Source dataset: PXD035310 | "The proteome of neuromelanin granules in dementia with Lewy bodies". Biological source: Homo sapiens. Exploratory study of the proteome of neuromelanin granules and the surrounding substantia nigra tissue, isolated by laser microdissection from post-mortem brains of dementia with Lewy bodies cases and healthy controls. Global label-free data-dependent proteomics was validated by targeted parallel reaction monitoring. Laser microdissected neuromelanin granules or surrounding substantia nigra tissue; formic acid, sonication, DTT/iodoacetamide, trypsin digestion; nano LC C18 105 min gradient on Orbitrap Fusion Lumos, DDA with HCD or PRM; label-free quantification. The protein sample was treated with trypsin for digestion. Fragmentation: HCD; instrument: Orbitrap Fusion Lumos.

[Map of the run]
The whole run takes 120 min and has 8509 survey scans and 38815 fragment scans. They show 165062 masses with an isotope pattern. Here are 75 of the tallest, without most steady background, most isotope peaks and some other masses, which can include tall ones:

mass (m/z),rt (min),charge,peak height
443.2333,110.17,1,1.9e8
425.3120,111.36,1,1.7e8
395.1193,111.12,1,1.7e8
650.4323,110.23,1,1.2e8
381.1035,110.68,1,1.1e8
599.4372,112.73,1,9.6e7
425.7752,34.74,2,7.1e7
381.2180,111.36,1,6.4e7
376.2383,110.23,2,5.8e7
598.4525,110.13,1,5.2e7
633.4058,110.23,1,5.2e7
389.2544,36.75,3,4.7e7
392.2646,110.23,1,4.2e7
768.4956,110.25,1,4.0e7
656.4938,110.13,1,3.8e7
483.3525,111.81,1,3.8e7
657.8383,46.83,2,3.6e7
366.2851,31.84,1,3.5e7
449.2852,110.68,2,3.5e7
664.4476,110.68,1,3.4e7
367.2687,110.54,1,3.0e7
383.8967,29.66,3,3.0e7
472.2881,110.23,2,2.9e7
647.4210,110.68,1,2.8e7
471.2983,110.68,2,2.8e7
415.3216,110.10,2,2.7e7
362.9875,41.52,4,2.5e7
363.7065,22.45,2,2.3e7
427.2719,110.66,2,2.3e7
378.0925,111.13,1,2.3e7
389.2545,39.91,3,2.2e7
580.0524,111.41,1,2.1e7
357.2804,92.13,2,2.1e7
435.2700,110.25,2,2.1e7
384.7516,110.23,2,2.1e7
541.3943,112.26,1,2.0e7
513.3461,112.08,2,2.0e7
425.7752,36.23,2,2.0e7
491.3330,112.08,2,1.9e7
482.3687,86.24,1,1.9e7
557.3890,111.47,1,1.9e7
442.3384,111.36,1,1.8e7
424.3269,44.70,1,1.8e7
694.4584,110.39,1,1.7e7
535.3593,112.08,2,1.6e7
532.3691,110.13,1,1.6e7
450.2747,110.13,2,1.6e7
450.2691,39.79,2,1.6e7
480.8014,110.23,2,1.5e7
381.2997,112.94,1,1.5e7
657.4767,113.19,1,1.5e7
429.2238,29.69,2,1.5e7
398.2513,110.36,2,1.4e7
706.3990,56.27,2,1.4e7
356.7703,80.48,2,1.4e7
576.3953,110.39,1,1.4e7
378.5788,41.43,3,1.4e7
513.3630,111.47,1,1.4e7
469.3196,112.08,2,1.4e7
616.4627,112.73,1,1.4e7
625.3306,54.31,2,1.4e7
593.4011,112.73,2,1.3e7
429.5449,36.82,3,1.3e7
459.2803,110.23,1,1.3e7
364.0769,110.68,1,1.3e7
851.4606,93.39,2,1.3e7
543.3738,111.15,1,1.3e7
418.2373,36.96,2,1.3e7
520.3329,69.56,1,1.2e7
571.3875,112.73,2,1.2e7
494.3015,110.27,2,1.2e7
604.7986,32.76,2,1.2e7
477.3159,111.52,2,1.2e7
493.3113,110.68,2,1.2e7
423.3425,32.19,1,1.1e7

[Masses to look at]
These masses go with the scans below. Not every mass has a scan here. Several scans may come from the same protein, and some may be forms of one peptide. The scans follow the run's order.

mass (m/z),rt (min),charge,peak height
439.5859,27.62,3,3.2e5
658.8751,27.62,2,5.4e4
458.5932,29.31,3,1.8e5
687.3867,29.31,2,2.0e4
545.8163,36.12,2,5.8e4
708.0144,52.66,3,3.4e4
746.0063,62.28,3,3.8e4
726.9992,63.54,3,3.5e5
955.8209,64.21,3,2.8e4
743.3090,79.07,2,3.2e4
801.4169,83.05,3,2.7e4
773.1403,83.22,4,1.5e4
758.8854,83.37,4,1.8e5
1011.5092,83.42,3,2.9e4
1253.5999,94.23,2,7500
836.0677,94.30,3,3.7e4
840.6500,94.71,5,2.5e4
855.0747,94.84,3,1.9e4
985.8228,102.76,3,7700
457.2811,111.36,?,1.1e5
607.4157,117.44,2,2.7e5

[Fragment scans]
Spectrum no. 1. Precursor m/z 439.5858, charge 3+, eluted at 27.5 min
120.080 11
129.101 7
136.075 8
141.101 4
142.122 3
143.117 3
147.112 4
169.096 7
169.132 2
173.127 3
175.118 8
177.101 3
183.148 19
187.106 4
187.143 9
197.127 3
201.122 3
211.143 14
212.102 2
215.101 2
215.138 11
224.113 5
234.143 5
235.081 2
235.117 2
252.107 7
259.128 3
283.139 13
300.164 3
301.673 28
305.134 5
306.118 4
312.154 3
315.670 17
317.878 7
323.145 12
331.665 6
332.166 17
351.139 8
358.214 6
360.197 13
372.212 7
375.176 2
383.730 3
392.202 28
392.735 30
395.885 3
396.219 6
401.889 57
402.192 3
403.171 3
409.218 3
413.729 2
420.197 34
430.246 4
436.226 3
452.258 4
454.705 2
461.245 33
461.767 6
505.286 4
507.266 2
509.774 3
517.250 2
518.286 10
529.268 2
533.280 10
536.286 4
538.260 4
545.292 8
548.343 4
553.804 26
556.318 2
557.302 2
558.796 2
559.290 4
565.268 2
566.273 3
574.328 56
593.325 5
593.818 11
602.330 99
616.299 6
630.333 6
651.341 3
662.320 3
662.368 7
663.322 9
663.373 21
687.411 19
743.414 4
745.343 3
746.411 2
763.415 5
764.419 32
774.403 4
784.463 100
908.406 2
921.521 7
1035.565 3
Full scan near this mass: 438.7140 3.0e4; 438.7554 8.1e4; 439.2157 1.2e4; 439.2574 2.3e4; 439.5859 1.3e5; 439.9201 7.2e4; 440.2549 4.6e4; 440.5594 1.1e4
Fragment matches:
* 175.118 = y(1)+ +R
* 360.197 = y(3)+ +GQ
* 461.245 = y(4)+ +T
* 574.328 = y(5)+ +L
* 687.411 = y(6)+ +L
* 784.463 = y(7)+ +P
* 392.735 = y(7)++
* 921.521 = y(8)+ +H
* 1035.565 = y(9)+ +N
* 518.286 = y(9)++
* 553.804 = y(10)++ +A
* 602.330 = y(11)++ +P
* 401.889 = y(11)+++
* 211.143 = b(2)+ +LP
* 396.219 = b(4)+ +AN
* 533.280 = b(5)+ +H
* 630.333 = b(6)+ +P
* 315.670 = b(6)++
* 743.414 = b(7)+ +L
* 372.212 = b(7)++
* 556.318 = y(5)-H2O+
* 557.302 = y(5)-NH3+
* 383.730 = y(7)-H2O++
* 452.258 = y(8)-H2O++
* 509.774 = y(9)-NH3++
* 545.292 = y(10)-NH3++
* 593.325 = y(11)-H2O++
* 593.818 = y(11)-NH3++
* 183.148 = a(2)+
* 505.286 = a(5)+
* 141.101 = PA-CO internal
* 169.096 = PA internal
* 187.143 = LT-CO internal
* 197.127 = LT-H2O internal
* 215.138 = LT internal
* 224.113 = NH-CO internal
* 235.117 = HP internal
* 252.107 = NH internal
* 283.139 = PAN internal
* 323.145 = ANH internal
* 420.197 = PANH internal
* 517.250 = PANHP internal
Interpretation: LPANHPLLTGQR
Certainty: 0.99
Protein: V-type proton ATPase catalytic subunit A (ATP6V1A, P38606)

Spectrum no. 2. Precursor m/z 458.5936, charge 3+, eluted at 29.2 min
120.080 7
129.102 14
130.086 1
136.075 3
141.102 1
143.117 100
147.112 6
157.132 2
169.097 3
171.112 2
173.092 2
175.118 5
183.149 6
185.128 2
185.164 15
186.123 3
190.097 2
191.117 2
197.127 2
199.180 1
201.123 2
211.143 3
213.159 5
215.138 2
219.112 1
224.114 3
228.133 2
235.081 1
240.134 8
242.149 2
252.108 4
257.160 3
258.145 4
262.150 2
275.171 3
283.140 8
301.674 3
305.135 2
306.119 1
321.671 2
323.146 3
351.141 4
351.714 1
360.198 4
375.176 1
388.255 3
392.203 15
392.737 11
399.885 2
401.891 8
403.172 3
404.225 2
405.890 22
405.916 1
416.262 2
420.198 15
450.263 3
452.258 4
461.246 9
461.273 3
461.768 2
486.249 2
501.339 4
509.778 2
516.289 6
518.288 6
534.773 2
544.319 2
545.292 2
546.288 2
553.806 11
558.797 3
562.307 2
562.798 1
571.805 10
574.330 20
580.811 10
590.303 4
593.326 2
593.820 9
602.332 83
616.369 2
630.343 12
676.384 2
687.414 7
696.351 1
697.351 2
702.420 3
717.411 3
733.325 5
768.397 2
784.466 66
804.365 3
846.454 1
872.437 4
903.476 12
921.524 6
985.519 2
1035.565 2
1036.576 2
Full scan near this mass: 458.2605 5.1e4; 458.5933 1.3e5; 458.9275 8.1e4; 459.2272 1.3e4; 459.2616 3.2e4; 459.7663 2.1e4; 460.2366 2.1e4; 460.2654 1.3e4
Compared with scan 1, the neutral mass is about 57.02 Da heavier. The peaks in common include scan 1's y(7)+, y(7)++, y(8)+, y(9)+, y(9)++, y(10)++, y(11)++ and y(11)+++. Shifted by that mass: that scan's b(5)+ to 590.303.
Fragment matches:
* 175.118 = y(1)+ +R
* 360.198 = y(3)+ +GQ
* 461.246 = y(4)+ +T
* 574.330 = y(5)+ +L
* 687.414 = y(6)+ +L
* 784.466 = y(7)+ +P
* 392.737 = y(7)++
* 921.524 = y(8)+ +H
* 1035.565 = y(9)+ +N
* 518.288 = y(9)++
* 553.806 = y(10)++ +A
* 602.332 = y(11)++ +P
* 401.891 = y(11)+++
* 171.112 = b(1)+ +[+57.0215]-L
* 590.303 = b(5)+
* 452.258 = y(8)-H2O++
* 509.778 = y(9)-NH3++
* 545.292 = y(10)-NH3++
* 593.326 = y(11)-H2O++
* 593.820 = y(11)-NH3++
* 143.117 = a(1)+
* 562.307 = a(5)+
* 141.102 = PA-CO internal
* 169.097 = PA internal
* 183.149 = PL-CO internal
* 197.127 = LT-H2O internal
* 211.143 = PL internal
* 215.138 = LT internal
* 224.114 = NH-CO internal
* 252.108 = NH internal
* 283.140 = PAN internal
* 323.146 = ANH internal
* 420.198 = PANH internal
Interpretation: [+57.0215]-LPANHPLLTGQR
Certainty: 0.90
Protein: V-type proton ATPase catalytic subunit A (ATP6V1A, P38606)

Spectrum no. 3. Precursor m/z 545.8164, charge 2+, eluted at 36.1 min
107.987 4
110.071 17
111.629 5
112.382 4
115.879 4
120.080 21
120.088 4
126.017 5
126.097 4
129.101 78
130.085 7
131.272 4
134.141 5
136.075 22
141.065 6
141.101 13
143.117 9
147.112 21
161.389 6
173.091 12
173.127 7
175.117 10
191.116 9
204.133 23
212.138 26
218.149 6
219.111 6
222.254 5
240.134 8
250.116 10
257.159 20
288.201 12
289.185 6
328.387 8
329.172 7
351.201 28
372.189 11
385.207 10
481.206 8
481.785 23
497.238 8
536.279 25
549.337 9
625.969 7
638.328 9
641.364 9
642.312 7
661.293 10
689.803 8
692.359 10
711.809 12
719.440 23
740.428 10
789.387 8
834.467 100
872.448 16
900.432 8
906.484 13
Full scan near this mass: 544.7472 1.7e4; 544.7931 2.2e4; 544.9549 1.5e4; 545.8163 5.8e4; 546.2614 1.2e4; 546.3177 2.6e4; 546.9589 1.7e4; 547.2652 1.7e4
Fragment matches:
* 147.112 = y(1)+ +K
* 204.133 = y(2)+ +G
* 351.201 = y(3)+ +F
* 549.337 = y(5)+ +VV
* 719.440 = y(7)+ +GL
* 834.467 = y(8)+ +D
* 481.785 = y(9)++ +K
* 257.159 = b(2)+ +[+57.0215]-AK
* 372.189 = b(3)+ +D
* 641.364 = b(6)+ +GLV
* 740.428 = b(7)+ +V
* 129.101 = y(1)-H2O+
* 130.085 = y(1)-NH3+
* 240.134 = b(2)-NH3+
* 385.207 = DGLV internal
* 120.080 = immonium F
Interpretation: [+57.0215]-AKDGLVVFGK
Certainty: 0.80
Protein: Secernin-1 (SCRN1, Q12765), if the peptide is right

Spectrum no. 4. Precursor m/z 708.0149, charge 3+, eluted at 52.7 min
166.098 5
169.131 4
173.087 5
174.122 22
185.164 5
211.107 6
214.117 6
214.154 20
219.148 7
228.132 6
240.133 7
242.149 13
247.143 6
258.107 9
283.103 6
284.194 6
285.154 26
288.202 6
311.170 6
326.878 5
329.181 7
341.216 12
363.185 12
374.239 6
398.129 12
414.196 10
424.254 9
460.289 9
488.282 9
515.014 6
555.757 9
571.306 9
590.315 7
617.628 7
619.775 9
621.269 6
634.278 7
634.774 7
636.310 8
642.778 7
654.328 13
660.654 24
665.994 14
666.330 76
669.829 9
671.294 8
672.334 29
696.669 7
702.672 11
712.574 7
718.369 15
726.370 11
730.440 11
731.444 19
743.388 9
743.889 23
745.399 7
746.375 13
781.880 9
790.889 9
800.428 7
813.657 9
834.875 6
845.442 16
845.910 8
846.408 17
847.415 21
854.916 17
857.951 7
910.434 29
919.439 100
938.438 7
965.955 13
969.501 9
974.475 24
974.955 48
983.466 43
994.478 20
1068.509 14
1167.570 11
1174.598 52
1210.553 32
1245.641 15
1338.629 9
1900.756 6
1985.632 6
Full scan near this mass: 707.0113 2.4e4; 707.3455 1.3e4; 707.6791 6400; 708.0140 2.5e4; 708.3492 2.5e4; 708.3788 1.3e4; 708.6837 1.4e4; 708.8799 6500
Fragment matches:
* 363.185 = y(3)+ +SEK
* 590.315 = y(5)+ +NL
* 718.369 = y(6)+ +Q
* 847.415 = y(7)+ +E
* 994.478 = y(8)+ +F
* 1210.553 = y(10)+ +SE
* 669.829 = y(11)++ +K
* 726.370 = y(12)++ +L
* 790.889 = y(13)++ +E
* 854.916 = y(14)++ +Q
* 919.439 = y(15)++ +E
* 983.466 = y(16)++ +Q
* 285.154 = b(2)+ +[+57.0215]-VQ
* 414.196 = b(3)+ +E
* 671.294 = b(5)+ +QE
* 781.880 = y(13)-H2O++
* 845.910 = y(14)-H2O++
* 846.408 = y(14)-NH3++
* 910.434 = y(15)-H2O++
* 974.955 = y(16)-NH3++
Interpretation: [+57.0215]-VQEQELKSEFEQNLSEK
Certainty: 0.80
Protein: MICOS complex subunit MIC60 (IMMT, Q16891), if the peptide is right

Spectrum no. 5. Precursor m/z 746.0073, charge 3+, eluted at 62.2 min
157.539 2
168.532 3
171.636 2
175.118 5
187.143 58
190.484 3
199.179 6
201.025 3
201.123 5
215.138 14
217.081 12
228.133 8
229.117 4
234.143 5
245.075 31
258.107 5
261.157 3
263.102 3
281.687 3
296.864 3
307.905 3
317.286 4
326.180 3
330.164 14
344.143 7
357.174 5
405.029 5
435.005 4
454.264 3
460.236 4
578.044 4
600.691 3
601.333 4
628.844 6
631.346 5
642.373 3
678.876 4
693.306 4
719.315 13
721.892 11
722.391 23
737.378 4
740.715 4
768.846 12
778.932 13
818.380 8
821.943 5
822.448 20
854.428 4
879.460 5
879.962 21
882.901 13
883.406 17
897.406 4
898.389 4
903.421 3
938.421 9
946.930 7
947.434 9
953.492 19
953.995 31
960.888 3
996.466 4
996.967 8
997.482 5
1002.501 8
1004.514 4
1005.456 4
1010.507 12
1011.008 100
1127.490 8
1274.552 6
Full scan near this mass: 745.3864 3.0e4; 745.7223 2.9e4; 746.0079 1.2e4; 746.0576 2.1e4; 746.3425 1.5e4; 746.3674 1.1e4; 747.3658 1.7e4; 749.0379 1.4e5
Fragment matches:
* 234.143 = y(2)+ +SK
* 460.236 = y(4)+ +PE
* 898.389 = y(7)+ +DH[+57.0215]E
* 1127.490 = y(10)+ +SAA
* 1274.552 = y(11)+ +F
* 719.315 = y(12)++ +Y
* 768.846 = y(13)++ +V
* 818.380 = y(14)++ +V
* 882.901 = y(15)++ +E
* 946.930 = y(16)++ +Q
* 996.466 = y(17)++ +V
* 245.075 = b(2)+ +DE
* 344.143 = b(3)+ +V
* 938.421 = y(16)-NH3++
* 217.081 = a(2)+
* 258.107 = AAD internal
* 357.174 = EVQ internal
* 883.406 = y(15)++ M+1
* 947.434 = y(16)++ M+1
* 996.967 = y(17)++ M+1
Interpretation: DEVQEVVYFSAADH[+57.0215]EPESK
Certainty: 0.45
Other candidates: DEVQEVVYFSAAD[+57.0215]HEPESK, probability 0.15; DEVQEVVYFSAADHE[+57.0215]PESK, probability 0.10
The doubt is over which residue is modified.
Protein: Secernin-1 (SCRN1, Q12765), if the peptide is right

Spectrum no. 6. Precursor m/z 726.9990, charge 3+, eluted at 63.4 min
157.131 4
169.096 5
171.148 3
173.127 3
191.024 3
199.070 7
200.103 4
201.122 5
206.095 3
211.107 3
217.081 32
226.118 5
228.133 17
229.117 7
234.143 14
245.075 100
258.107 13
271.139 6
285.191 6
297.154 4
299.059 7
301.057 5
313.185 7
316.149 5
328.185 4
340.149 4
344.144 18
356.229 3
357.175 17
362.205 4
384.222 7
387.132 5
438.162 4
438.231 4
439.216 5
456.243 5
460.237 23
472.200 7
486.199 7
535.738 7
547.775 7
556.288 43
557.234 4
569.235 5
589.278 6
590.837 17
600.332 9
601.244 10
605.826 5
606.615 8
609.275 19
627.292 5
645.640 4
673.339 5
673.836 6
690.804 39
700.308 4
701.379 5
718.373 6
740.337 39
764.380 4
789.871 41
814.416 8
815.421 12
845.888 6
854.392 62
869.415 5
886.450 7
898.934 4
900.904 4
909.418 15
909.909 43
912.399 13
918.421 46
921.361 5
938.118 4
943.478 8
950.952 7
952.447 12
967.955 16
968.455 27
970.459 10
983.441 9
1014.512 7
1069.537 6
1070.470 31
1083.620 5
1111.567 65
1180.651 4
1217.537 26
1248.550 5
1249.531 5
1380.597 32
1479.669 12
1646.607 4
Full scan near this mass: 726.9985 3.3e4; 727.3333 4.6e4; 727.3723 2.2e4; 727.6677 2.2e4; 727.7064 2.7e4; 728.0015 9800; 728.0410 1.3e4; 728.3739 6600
Fragment matches:
* 234.143 = y(2)+ +SK
* 460.237 = y(4)+ +PE
* 589.278 = y(5)+ +E
* 912.399 = y(8)+ +ADH
* 983.441 = y(9)+ +A
* 1070.470 = y(10)+ +S
* 535.738 = y(10)++
* 1217.537 = y(11)+ +F
* 609.275 = y(11)++
* 1380.597 = y(12)+ +Y
* 690.804 = y(12)++
* 1479.669 = y(13)+ +V
* 740.337 = y(13)++
* 789.871 = y(14)++ +V
* 854.392 = y(15)++ +E
* 918.421 = y(16)++ +Q
* 967.955 = y(17)++ +V
* 645.640 = y(17)+++
* 245.075 = b(2)+ +DE
* 344.144 = b(3)+ +V
* 472.200 = b(4)+ +Q
* 601.244 = b(5)+ +E
* 700.308 = b(6)+ +V
* 909.418 = y(16)-H2O++
* 909.909 = y(16)-NH3++
* 217.081 = a(2)+
* 316.149 = a(3)+
* 201.122 = EV-CO internal
* 211.107 = EV-H2O internal
* 228.133 = VQ internal
* 229.117 = EV internal
* 258.107 = QE internal
* 328.185 = EVV internal
* 357.175 = EVQ internal
* 362.205 = VVY internal
* 456.243 = VQEV internal
* 968.455 = y(17)++ M+1
Interpretation: DEVQEVVYFSAADHEPESK
Certainty: 0.99
Protein: Secernin-1 (SCRN1, Q12765)

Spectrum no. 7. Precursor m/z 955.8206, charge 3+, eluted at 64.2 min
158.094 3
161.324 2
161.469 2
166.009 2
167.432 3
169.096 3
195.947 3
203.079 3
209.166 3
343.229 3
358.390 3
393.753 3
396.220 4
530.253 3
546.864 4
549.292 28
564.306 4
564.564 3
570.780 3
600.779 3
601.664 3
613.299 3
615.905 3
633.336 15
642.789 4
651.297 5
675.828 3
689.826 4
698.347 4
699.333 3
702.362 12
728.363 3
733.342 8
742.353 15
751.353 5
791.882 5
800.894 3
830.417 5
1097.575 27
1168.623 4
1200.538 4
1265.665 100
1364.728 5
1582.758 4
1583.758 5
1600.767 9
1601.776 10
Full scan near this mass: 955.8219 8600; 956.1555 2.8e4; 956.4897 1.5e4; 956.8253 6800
Fragment matches:
* 702.362 = y(6)+
* 830.417 = y(7)+ +Q
* 1097.575 = y(10)+ +PAV
* 549.292 = y(10)++
* 1168.623 = y(11)+ +A
* 1265.665 = y(12)+ +P
* 633.336 = y(12)++
* 1364.728 = y(13)+ +V
* 530.253 = b(5)+
* 698.347 = b(7)+ +PA
* 1200.538 = b(13)+
* 600.779 = b(13)++
* 651.297 = b(14)++ +T
* 751.353 = b(16)++ +LS
* 1600.767 = b(17)+ +V
* 800.894 = b(17)++
* 642.789 = b(14)-NH3++
* 699.333 = b(15)-NH3++
* 742.353 = b(16)-H2O++
* 1582.758 = b(17)-H2O+
* 1583.758 = b(17)-NH3+
* 791.882 = b(17)-H2O++
* 169.096 = PA internal
* 396.220 = PAVQ internal
* 564.306 = PAPAVQ internal
* 1601.776 = b(17)+ M+1
Interpretation: QKGDTPASATAGDTLSVPAPAVQPEESLK
Certainty: 0.90
Protein: a variant or close relative of MICOS complex subunit MIC60 (IMMT, Q16891)

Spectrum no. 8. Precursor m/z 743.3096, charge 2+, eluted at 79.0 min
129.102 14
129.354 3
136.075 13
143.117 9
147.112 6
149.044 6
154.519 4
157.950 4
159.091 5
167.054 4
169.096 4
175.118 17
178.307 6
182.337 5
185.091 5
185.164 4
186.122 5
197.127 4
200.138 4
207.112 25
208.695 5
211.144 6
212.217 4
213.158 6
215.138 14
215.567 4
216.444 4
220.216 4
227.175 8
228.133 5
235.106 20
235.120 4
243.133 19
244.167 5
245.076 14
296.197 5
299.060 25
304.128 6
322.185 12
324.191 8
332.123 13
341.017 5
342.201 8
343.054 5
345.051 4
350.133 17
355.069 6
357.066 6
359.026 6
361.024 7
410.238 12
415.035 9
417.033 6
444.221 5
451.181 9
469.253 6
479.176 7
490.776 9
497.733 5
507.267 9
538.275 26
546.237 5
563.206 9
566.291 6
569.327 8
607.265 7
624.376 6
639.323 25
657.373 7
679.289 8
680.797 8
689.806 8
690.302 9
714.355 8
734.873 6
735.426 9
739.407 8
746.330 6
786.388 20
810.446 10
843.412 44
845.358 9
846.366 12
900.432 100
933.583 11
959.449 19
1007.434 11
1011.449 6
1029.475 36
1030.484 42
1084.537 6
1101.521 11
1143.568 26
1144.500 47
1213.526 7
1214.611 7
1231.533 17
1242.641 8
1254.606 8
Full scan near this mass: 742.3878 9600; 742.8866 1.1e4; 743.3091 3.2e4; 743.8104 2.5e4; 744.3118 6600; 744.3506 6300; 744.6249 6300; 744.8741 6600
Fragment matches: no ion series assigned
Interpretation: no peptide assigned

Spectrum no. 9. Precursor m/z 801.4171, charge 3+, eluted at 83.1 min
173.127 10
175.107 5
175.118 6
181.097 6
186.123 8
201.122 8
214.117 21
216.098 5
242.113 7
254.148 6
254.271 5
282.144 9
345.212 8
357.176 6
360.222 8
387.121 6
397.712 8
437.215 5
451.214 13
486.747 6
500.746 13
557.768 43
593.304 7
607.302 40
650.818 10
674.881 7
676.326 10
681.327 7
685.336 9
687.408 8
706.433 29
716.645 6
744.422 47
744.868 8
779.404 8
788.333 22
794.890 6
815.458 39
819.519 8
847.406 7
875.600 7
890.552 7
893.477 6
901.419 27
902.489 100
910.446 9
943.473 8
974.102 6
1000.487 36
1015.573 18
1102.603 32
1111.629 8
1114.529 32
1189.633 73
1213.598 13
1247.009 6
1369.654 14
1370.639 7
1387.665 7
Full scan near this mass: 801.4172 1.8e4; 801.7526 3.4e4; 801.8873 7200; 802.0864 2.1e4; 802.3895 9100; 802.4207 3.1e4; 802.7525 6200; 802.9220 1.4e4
Fragment matches:
* 360.222 = y(4)+
* 744.422 = y(8)+
* 815.458 = y(9)+ +A
* 902.489 = y(10)+ +S
* 1015.573 = y(11)+ +I
* 1102.603 = y(12)+ +S
* 1189.633 = y(13)+ +S
* 788.333 = b(6)+
* 901.419 = b(7)+ +L
* 451.214 = b(7)++
* 1000.487 = b(8)+ +V
* 500.746 = b(8)++
* 1114.529 = b(9)+ +N
* 557.768 = b(9)++
* 1213.598 = b(10)+ +V
* 607.302 = b(10)++
* 650.818 = b(11)++ +S
* 1387.665 = b(12)+ +S
* 201.122 = y(2)-NH3+
* 1369.654 = b(12)-H2O+
* 1370.639 = b(12)-NH3+
* 186.123 = VN-CO internal
* 214.117 = VN internal
* 216.098 = SAG internal
Interpretation: THC[+57.0215]P[+15.9949]IYLVNVSSISAGDVIAAAK
Certainty: 0.50
Other candidates: TH[+15.9949]C[+57.0215]PIYLVNVSSISAGDVIAAAK, probability 0.25
The doubt is over which residue is modified.
Protein: Dihydropyrimidinase-related protein 5 (DPYSL5, Q9BPU6), if the peptide is right

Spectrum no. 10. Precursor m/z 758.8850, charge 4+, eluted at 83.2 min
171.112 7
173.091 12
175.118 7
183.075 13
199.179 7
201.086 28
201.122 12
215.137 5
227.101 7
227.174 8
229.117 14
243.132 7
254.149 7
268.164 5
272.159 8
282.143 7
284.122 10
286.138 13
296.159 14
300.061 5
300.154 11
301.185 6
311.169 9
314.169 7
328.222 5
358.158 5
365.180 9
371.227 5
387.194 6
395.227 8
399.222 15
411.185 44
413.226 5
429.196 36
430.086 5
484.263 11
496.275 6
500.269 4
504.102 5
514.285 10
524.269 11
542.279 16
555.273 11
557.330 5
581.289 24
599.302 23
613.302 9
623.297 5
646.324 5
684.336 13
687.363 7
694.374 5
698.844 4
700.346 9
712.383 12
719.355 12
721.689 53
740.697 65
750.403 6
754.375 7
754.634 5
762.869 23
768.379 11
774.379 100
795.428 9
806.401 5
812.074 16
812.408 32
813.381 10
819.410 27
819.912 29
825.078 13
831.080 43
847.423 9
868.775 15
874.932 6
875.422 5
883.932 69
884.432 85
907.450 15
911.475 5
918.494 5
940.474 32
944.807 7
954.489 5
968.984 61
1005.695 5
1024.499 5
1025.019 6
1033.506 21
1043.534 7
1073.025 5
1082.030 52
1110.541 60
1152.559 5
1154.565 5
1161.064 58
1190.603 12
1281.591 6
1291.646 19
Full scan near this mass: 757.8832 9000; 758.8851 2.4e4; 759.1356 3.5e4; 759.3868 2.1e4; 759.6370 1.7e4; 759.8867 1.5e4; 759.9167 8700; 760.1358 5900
Fragment matches:
* 175.118 = y(1)+ +R
* 413.226 = y(3)+ +TH
* 484.263 = y(4)+ +A
* 613.302 = y(5)+ +E
* 684.336 = y(6)+ +A
* 813.381 = y(7)+ +E
* 1281.591 = y(11)+
* 719.355 = y(12)++ +R
* 762.869 = y(13)++ +S
* 819.410 = y(14)++ +I
* 883.932 = y(15)++ +E
* 940.474 = y(16)++ +I
* 968.984 = y(17)++ +G
* 646.324 = y(17)+++
* 1033.506 = y(18)++ +E
* 1082.030 = y(19)++ +P
* 721.689 = y(19)+++
* 1110.541 = y(20)++ +G
* 740.697 = y(20)+++
* 1161.064 = y(21)++ +T
* 774.379 = y(21)+++
* 812.074 = y(22)+++ +I
* 831.080 = y(23)+++ +G
* 868.775 = y(24)+++ +L
* 944.807 = y(26)+++ +LD
* 201.086 = b(2)+ +EA
* 314.169 = b(3)+ +L
* 429.196 = b(4)+ +D
* 542.279 = b(5)+ +L
* 599.302 = b(6)+ +G
* 712.383 = b(7)+ +I
* 874.932 = y(15)-H2O++
* 875.422 = y(15)-NH3++
* 1024.499 = y(18)-H2O++
* 1073.025 = y(19)-H2O++
* 1152.559 = y(21)-NH3++
* 183.075 = b(2)-H2O+
* 296.159 = b(3)-H2O+
* 411.185 = b(4)-H2O+
* 524.269 = b(5)-H2O+
* 581.289 = b(6)-H2O+
* 694.374 = b(7)-H2O+
* 173.091 = a(2)+
* 514.285 = a(5)+
* 754.375 = precursor-H2O++++
* 171.112 = LG internal
* 201.122 = IS internal
* 215.137 = IT internal
* 227.101 = PE internal
* 229.117 = LD internal
* 243.132 = IE internal
* 254.149 = GIT-H2O internal
* 272.159 = GIT internal
* 284.122 = GPE internal
* 286.138 = DLG internal
* 300.154 = ALD internal
* 399.222 = LDLG internal
* 812.408 = y(22)+++ M+1
* 819.912 = y(14)++ M+1
* 884.432 = y(15)++ M+1
Interpretation: EALDLGITGPEGIEISRPEELEAEATHR
Certainty: 0.99
Protein: Dihydropyrimidinase-related protein 5 (DPYSL5, Q9BPU6)

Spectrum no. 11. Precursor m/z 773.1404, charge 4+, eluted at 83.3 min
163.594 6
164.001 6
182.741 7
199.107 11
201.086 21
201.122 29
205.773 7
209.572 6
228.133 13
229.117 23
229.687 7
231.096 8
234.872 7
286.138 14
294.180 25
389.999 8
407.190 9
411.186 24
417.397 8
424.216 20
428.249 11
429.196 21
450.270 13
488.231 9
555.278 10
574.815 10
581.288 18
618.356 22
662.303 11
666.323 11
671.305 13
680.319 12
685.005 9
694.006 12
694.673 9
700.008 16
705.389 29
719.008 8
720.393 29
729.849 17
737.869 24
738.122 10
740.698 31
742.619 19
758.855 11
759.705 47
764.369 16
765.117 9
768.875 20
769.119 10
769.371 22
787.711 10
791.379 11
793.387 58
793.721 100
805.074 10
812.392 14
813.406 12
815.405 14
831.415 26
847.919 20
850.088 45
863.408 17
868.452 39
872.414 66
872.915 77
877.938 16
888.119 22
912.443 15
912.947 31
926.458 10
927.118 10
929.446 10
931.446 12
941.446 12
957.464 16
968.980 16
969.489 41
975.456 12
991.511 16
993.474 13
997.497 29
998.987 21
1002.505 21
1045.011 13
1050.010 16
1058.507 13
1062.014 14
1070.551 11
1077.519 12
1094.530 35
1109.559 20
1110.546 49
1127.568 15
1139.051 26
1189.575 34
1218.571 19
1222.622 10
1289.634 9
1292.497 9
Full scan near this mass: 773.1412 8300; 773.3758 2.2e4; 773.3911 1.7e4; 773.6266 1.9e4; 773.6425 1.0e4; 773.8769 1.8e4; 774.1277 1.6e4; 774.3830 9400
Fragment matches:
* 407.190 = y(7)++
* 926.458 = y(8)+ +L
* 791.379 = y(13)++
* 847.919 = y(14)++ +I
* 912.443 = y(15)++ +E
* 968.980 = y(16)++ +I
* 997.497 = y(17)++ +G
* 1062.014 = y(18)++ +E
* 1110.546 = y(19)++ +P
* 740.698 = y(19)+++
* 1139.051 = y(20)++ +G
* 759.705 = y(20)+++
* 1189.575 = y(21)++ +T
* 793.387 = y(21)+++
* 850.088 = y(23)+++ +GI
* 201.086 = b(2)+ +EA
* 429.196 = b(4)+ +LD
* 666.323 = y(6)-H2O+
* 411.186 = b(4)-H2O+
* 581.288 = b(6)-H2O+
* 768.875 = precursor-NH3++++
* 286.138 = DLG internal
* 769.119 = precursor-NH3++++ M+1
* 769.371 = precursor-NH3++++ M+2
* 793.721 = y(21)+++ M+1
* 912.947 = y(15)++ M+1
Interpretation: EALDLGITGPEGIEISRPEE[+57.0215]LEAEATHR
Certainty: 0.35
Other candidates: EALDLGITGPEGIEISRPE[+57.0215]ELEAEATHR, probability 0.30
The doubt is over which residue is modified.
Protein: Dihydropyrimidinase-related protein 5 (DPYSL5, Q9BPU6), if the peptide is right

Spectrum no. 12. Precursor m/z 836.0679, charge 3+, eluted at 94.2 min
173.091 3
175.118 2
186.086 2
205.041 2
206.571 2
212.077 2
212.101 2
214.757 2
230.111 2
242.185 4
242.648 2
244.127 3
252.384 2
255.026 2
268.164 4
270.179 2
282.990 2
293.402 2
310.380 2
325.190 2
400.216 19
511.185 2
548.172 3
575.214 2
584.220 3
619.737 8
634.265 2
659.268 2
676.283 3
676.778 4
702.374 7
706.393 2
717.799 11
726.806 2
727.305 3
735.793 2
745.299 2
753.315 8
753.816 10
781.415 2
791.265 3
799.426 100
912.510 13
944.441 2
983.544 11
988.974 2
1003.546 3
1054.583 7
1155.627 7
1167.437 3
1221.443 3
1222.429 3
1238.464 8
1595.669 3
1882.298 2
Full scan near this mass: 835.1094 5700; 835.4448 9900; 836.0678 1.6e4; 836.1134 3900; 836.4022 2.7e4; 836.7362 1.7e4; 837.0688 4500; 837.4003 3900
Fragment matches:
* 175.118 = y(1)+ +R
* 702.374 = y(6)+
* 799.426 = y(7)+ +P
* 400.216 = y(7)++
* 912.510 = y(8)+ +I
* 983.544 = y(9)+ +A
* 1054.583 = y(10)+ +A
* 1155.627 = y(11)+ +T
* 186.086 = b(2)+ +AN
* 548.172 = b(5)+ +C[+57.0215]SD
* 791.265 = b(7)+ +NE
* 1167.437 = b(10)+ +FTQ
* 1238.464 = b(11)+ +A
* 781.415 = y(7)-H2O+
* 1221.443 = b(11)-NH3+
* 173.091 = TA internal
* 212.101 = TQ-H2O internal
* 230.111 = TQ internal
* 244.127 = TAA internal
Interpretation: ANC[+57.0215]SDNEFTQALTAAIPPESLTR
Certainty: 0.99
Protein: MICOS complex subunit MIC60 (IMMT, Q16891)

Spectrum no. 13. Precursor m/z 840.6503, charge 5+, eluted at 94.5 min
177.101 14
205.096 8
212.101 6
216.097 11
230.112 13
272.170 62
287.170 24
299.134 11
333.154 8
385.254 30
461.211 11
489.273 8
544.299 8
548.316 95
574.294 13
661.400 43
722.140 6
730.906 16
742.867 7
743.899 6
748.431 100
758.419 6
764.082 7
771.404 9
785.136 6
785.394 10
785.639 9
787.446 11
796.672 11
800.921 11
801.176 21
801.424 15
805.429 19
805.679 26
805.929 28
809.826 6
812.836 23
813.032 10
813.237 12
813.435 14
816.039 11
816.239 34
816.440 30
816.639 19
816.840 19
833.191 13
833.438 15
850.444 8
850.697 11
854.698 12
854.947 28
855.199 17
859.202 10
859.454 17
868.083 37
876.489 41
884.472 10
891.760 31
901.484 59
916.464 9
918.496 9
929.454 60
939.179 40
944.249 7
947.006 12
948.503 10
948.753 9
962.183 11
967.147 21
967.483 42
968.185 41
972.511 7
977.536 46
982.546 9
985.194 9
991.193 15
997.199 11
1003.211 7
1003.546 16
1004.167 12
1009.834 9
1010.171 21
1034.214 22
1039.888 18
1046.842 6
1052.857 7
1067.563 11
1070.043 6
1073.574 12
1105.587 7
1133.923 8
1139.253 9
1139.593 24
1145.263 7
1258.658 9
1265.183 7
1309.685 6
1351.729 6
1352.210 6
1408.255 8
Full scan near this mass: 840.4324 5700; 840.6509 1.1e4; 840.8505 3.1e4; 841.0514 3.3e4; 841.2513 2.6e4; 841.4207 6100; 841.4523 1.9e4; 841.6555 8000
Fragment matches: no ion series assigned
Interpretation: unidentified

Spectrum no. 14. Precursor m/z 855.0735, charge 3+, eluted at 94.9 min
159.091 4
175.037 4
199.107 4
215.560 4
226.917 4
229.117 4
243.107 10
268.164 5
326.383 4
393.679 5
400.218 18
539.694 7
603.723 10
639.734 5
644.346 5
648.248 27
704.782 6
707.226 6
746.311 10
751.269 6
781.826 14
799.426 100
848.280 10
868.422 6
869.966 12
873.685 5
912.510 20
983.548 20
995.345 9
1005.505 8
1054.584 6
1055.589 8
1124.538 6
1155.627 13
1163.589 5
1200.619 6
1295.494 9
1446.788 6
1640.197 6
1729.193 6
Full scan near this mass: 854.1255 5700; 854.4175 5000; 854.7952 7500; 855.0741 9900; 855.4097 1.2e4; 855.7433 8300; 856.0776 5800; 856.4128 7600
Fragment matches:
* 799.426 = y(7)+
* 400.218 = y(7)++
* 912.510 = y(8)+ +I
* 983.548 = y(9)+ +A
* 1054.584 = y(10)+ +A
* 1155.627 = y(11)+ +T
* 243.107 = b(2)+ +[+57.0215]-AN
* 848.280 = b(7)+
* 995.345 = b(8)+ +F
* 1295.494 = b(11)+ +TQA
* 1055.589 = y(10)+ M+1
Interpretation: [+57.0215]-ANC[+57.0215]SDNEFTQALTAAIPPESLTR
Certainty: 0.30
Protein: MICOS complex subunit MIC60 (IMMT, Q16891), if the peptide is right

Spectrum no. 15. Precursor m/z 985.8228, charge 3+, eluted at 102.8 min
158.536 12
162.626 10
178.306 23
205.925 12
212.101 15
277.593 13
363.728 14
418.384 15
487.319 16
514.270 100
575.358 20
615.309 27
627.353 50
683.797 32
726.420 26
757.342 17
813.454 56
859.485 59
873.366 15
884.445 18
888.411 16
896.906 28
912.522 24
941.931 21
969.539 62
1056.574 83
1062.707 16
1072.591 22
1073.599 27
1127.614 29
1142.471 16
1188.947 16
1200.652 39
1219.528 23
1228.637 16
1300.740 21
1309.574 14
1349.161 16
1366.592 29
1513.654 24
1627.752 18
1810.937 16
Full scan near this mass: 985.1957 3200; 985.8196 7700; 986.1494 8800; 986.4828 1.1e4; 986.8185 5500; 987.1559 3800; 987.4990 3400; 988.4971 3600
Fragment matches:
* 514.270 = y(4)+
* 627.353 = y(5)+ +L
* 726.420 = y(6)+ +V
* 813.454 = y(7)+ +S
* 912.522 = y(8)+ +V
* 969.539 = y(9)+ +G
* 1056.574 = y(10)+ +S
* 1127.614 = y(11)+ +A
* 615.309 = b(6)+
* 888.411 = b(8)+ +C[+57.0215]I
* 1219.528 = b(11)+ +DSE
* 1366.592 = b(12)+ +F
* 683.797 = b(12)++
* 1513.654 = b(13)+ +F
* 757.342 = b(13)++
* 941.931 = b(17)-NH3++
Interpretation: DK[+57.0215]ASGVC[+57.0215]IDSEFFLTTASGVSVLPQNR
Certainty: 0.20
Other candidates: D[+57.0215]KASGVC[+57.0215]IDSEFFLTTASGVSVLPQNR, probability 0.20; [+57.0215]-DKASGVC[+57.0215]IDSEFFLTTASGVSVLPQNR, probability 0.10
The doubt is over which residue is modified.
Protein: Secernin-1 (SCRN1, Q12765), if the peptide is right

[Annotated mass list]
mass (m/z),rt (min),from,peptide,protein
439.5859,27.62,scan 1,LPANHPLLTGQR,ATP6V1A
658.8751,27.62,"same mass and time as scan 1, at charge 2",LPANHPLLTGQR,ATP6V1A
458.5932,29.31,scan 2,[+57.0215]-LPANHPLLTGQR,ATP6V1A
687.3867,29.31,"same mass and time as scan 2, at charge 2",[+57.0215]-LPANHPLLTGQR,ATP6V1A
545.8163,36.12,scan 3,[+57.0215]-AKDGLVVFGK (uncertain),"SCRN1, if the peptide is right"
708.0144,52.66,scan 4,[+57.0215]-VQEQELKSEFEQNLSEK (uncertain),"IMMT, if the peptide is right"
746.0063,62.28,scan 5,DEVQEVVYFSAADH[+57.0215]EPESK (only a guess),"SCRN1, if the peptide is right"
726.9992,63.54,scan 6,DEVQEVVYFSAADHEPESK,SCRN1
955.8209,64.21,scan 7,QKGDTPASATAGDTLSVPAPAVQPEESLK,a variant or close relative of IMMT
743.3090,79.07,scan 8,unknown,-
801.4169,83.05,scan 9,THC[+57.0215]P[+15.9949]IYLVNVSSISAGDVIAAAK (only a guess),"DPYSL5, if the peptide is right"
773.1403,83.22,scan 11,EALDLGITGPEGIEISRPEE[+57.0215]LEAEATHR (only a guess),"DPYSL5, if the peptide is right"
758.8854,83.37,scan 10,EALDLGITGPEGIEISRPEELEAEATHR,DPYSL5
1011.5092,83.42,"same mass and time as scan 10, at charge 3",EALDLGITGPEGIEISRPEELEAEATHR,DPYSL5
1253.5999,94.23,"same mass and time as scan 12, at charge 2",ANC[+57.0215]SDNEFTQALTAAIPPESLTR,IMMT
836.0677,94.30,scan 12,ANC[+57.0215]SDNEFTQALTAAIPPESLTR,IMMT
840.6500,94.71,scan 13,unknown,-
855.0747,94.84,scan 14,[+57.0215]-ANC[+57.0215]SDNEFTQALTAAIPPESLTR (only a guess),"IMMT, if the peptide is right"
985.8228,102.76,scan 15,DK[+57.0215]ASGVC[+57.0215]IDSEFFLTTASGVSVLPQNR (only a guess),"SCRN1, if the peptide is right"
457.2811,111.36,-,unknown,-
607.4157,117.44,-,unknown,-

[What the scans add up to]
- Scans 7 and 12: 2 peptides of MICOS complex subunit MIC60 (IMMT, Q16891) or of its close relatives. Scans 4 and 14 may belong here too.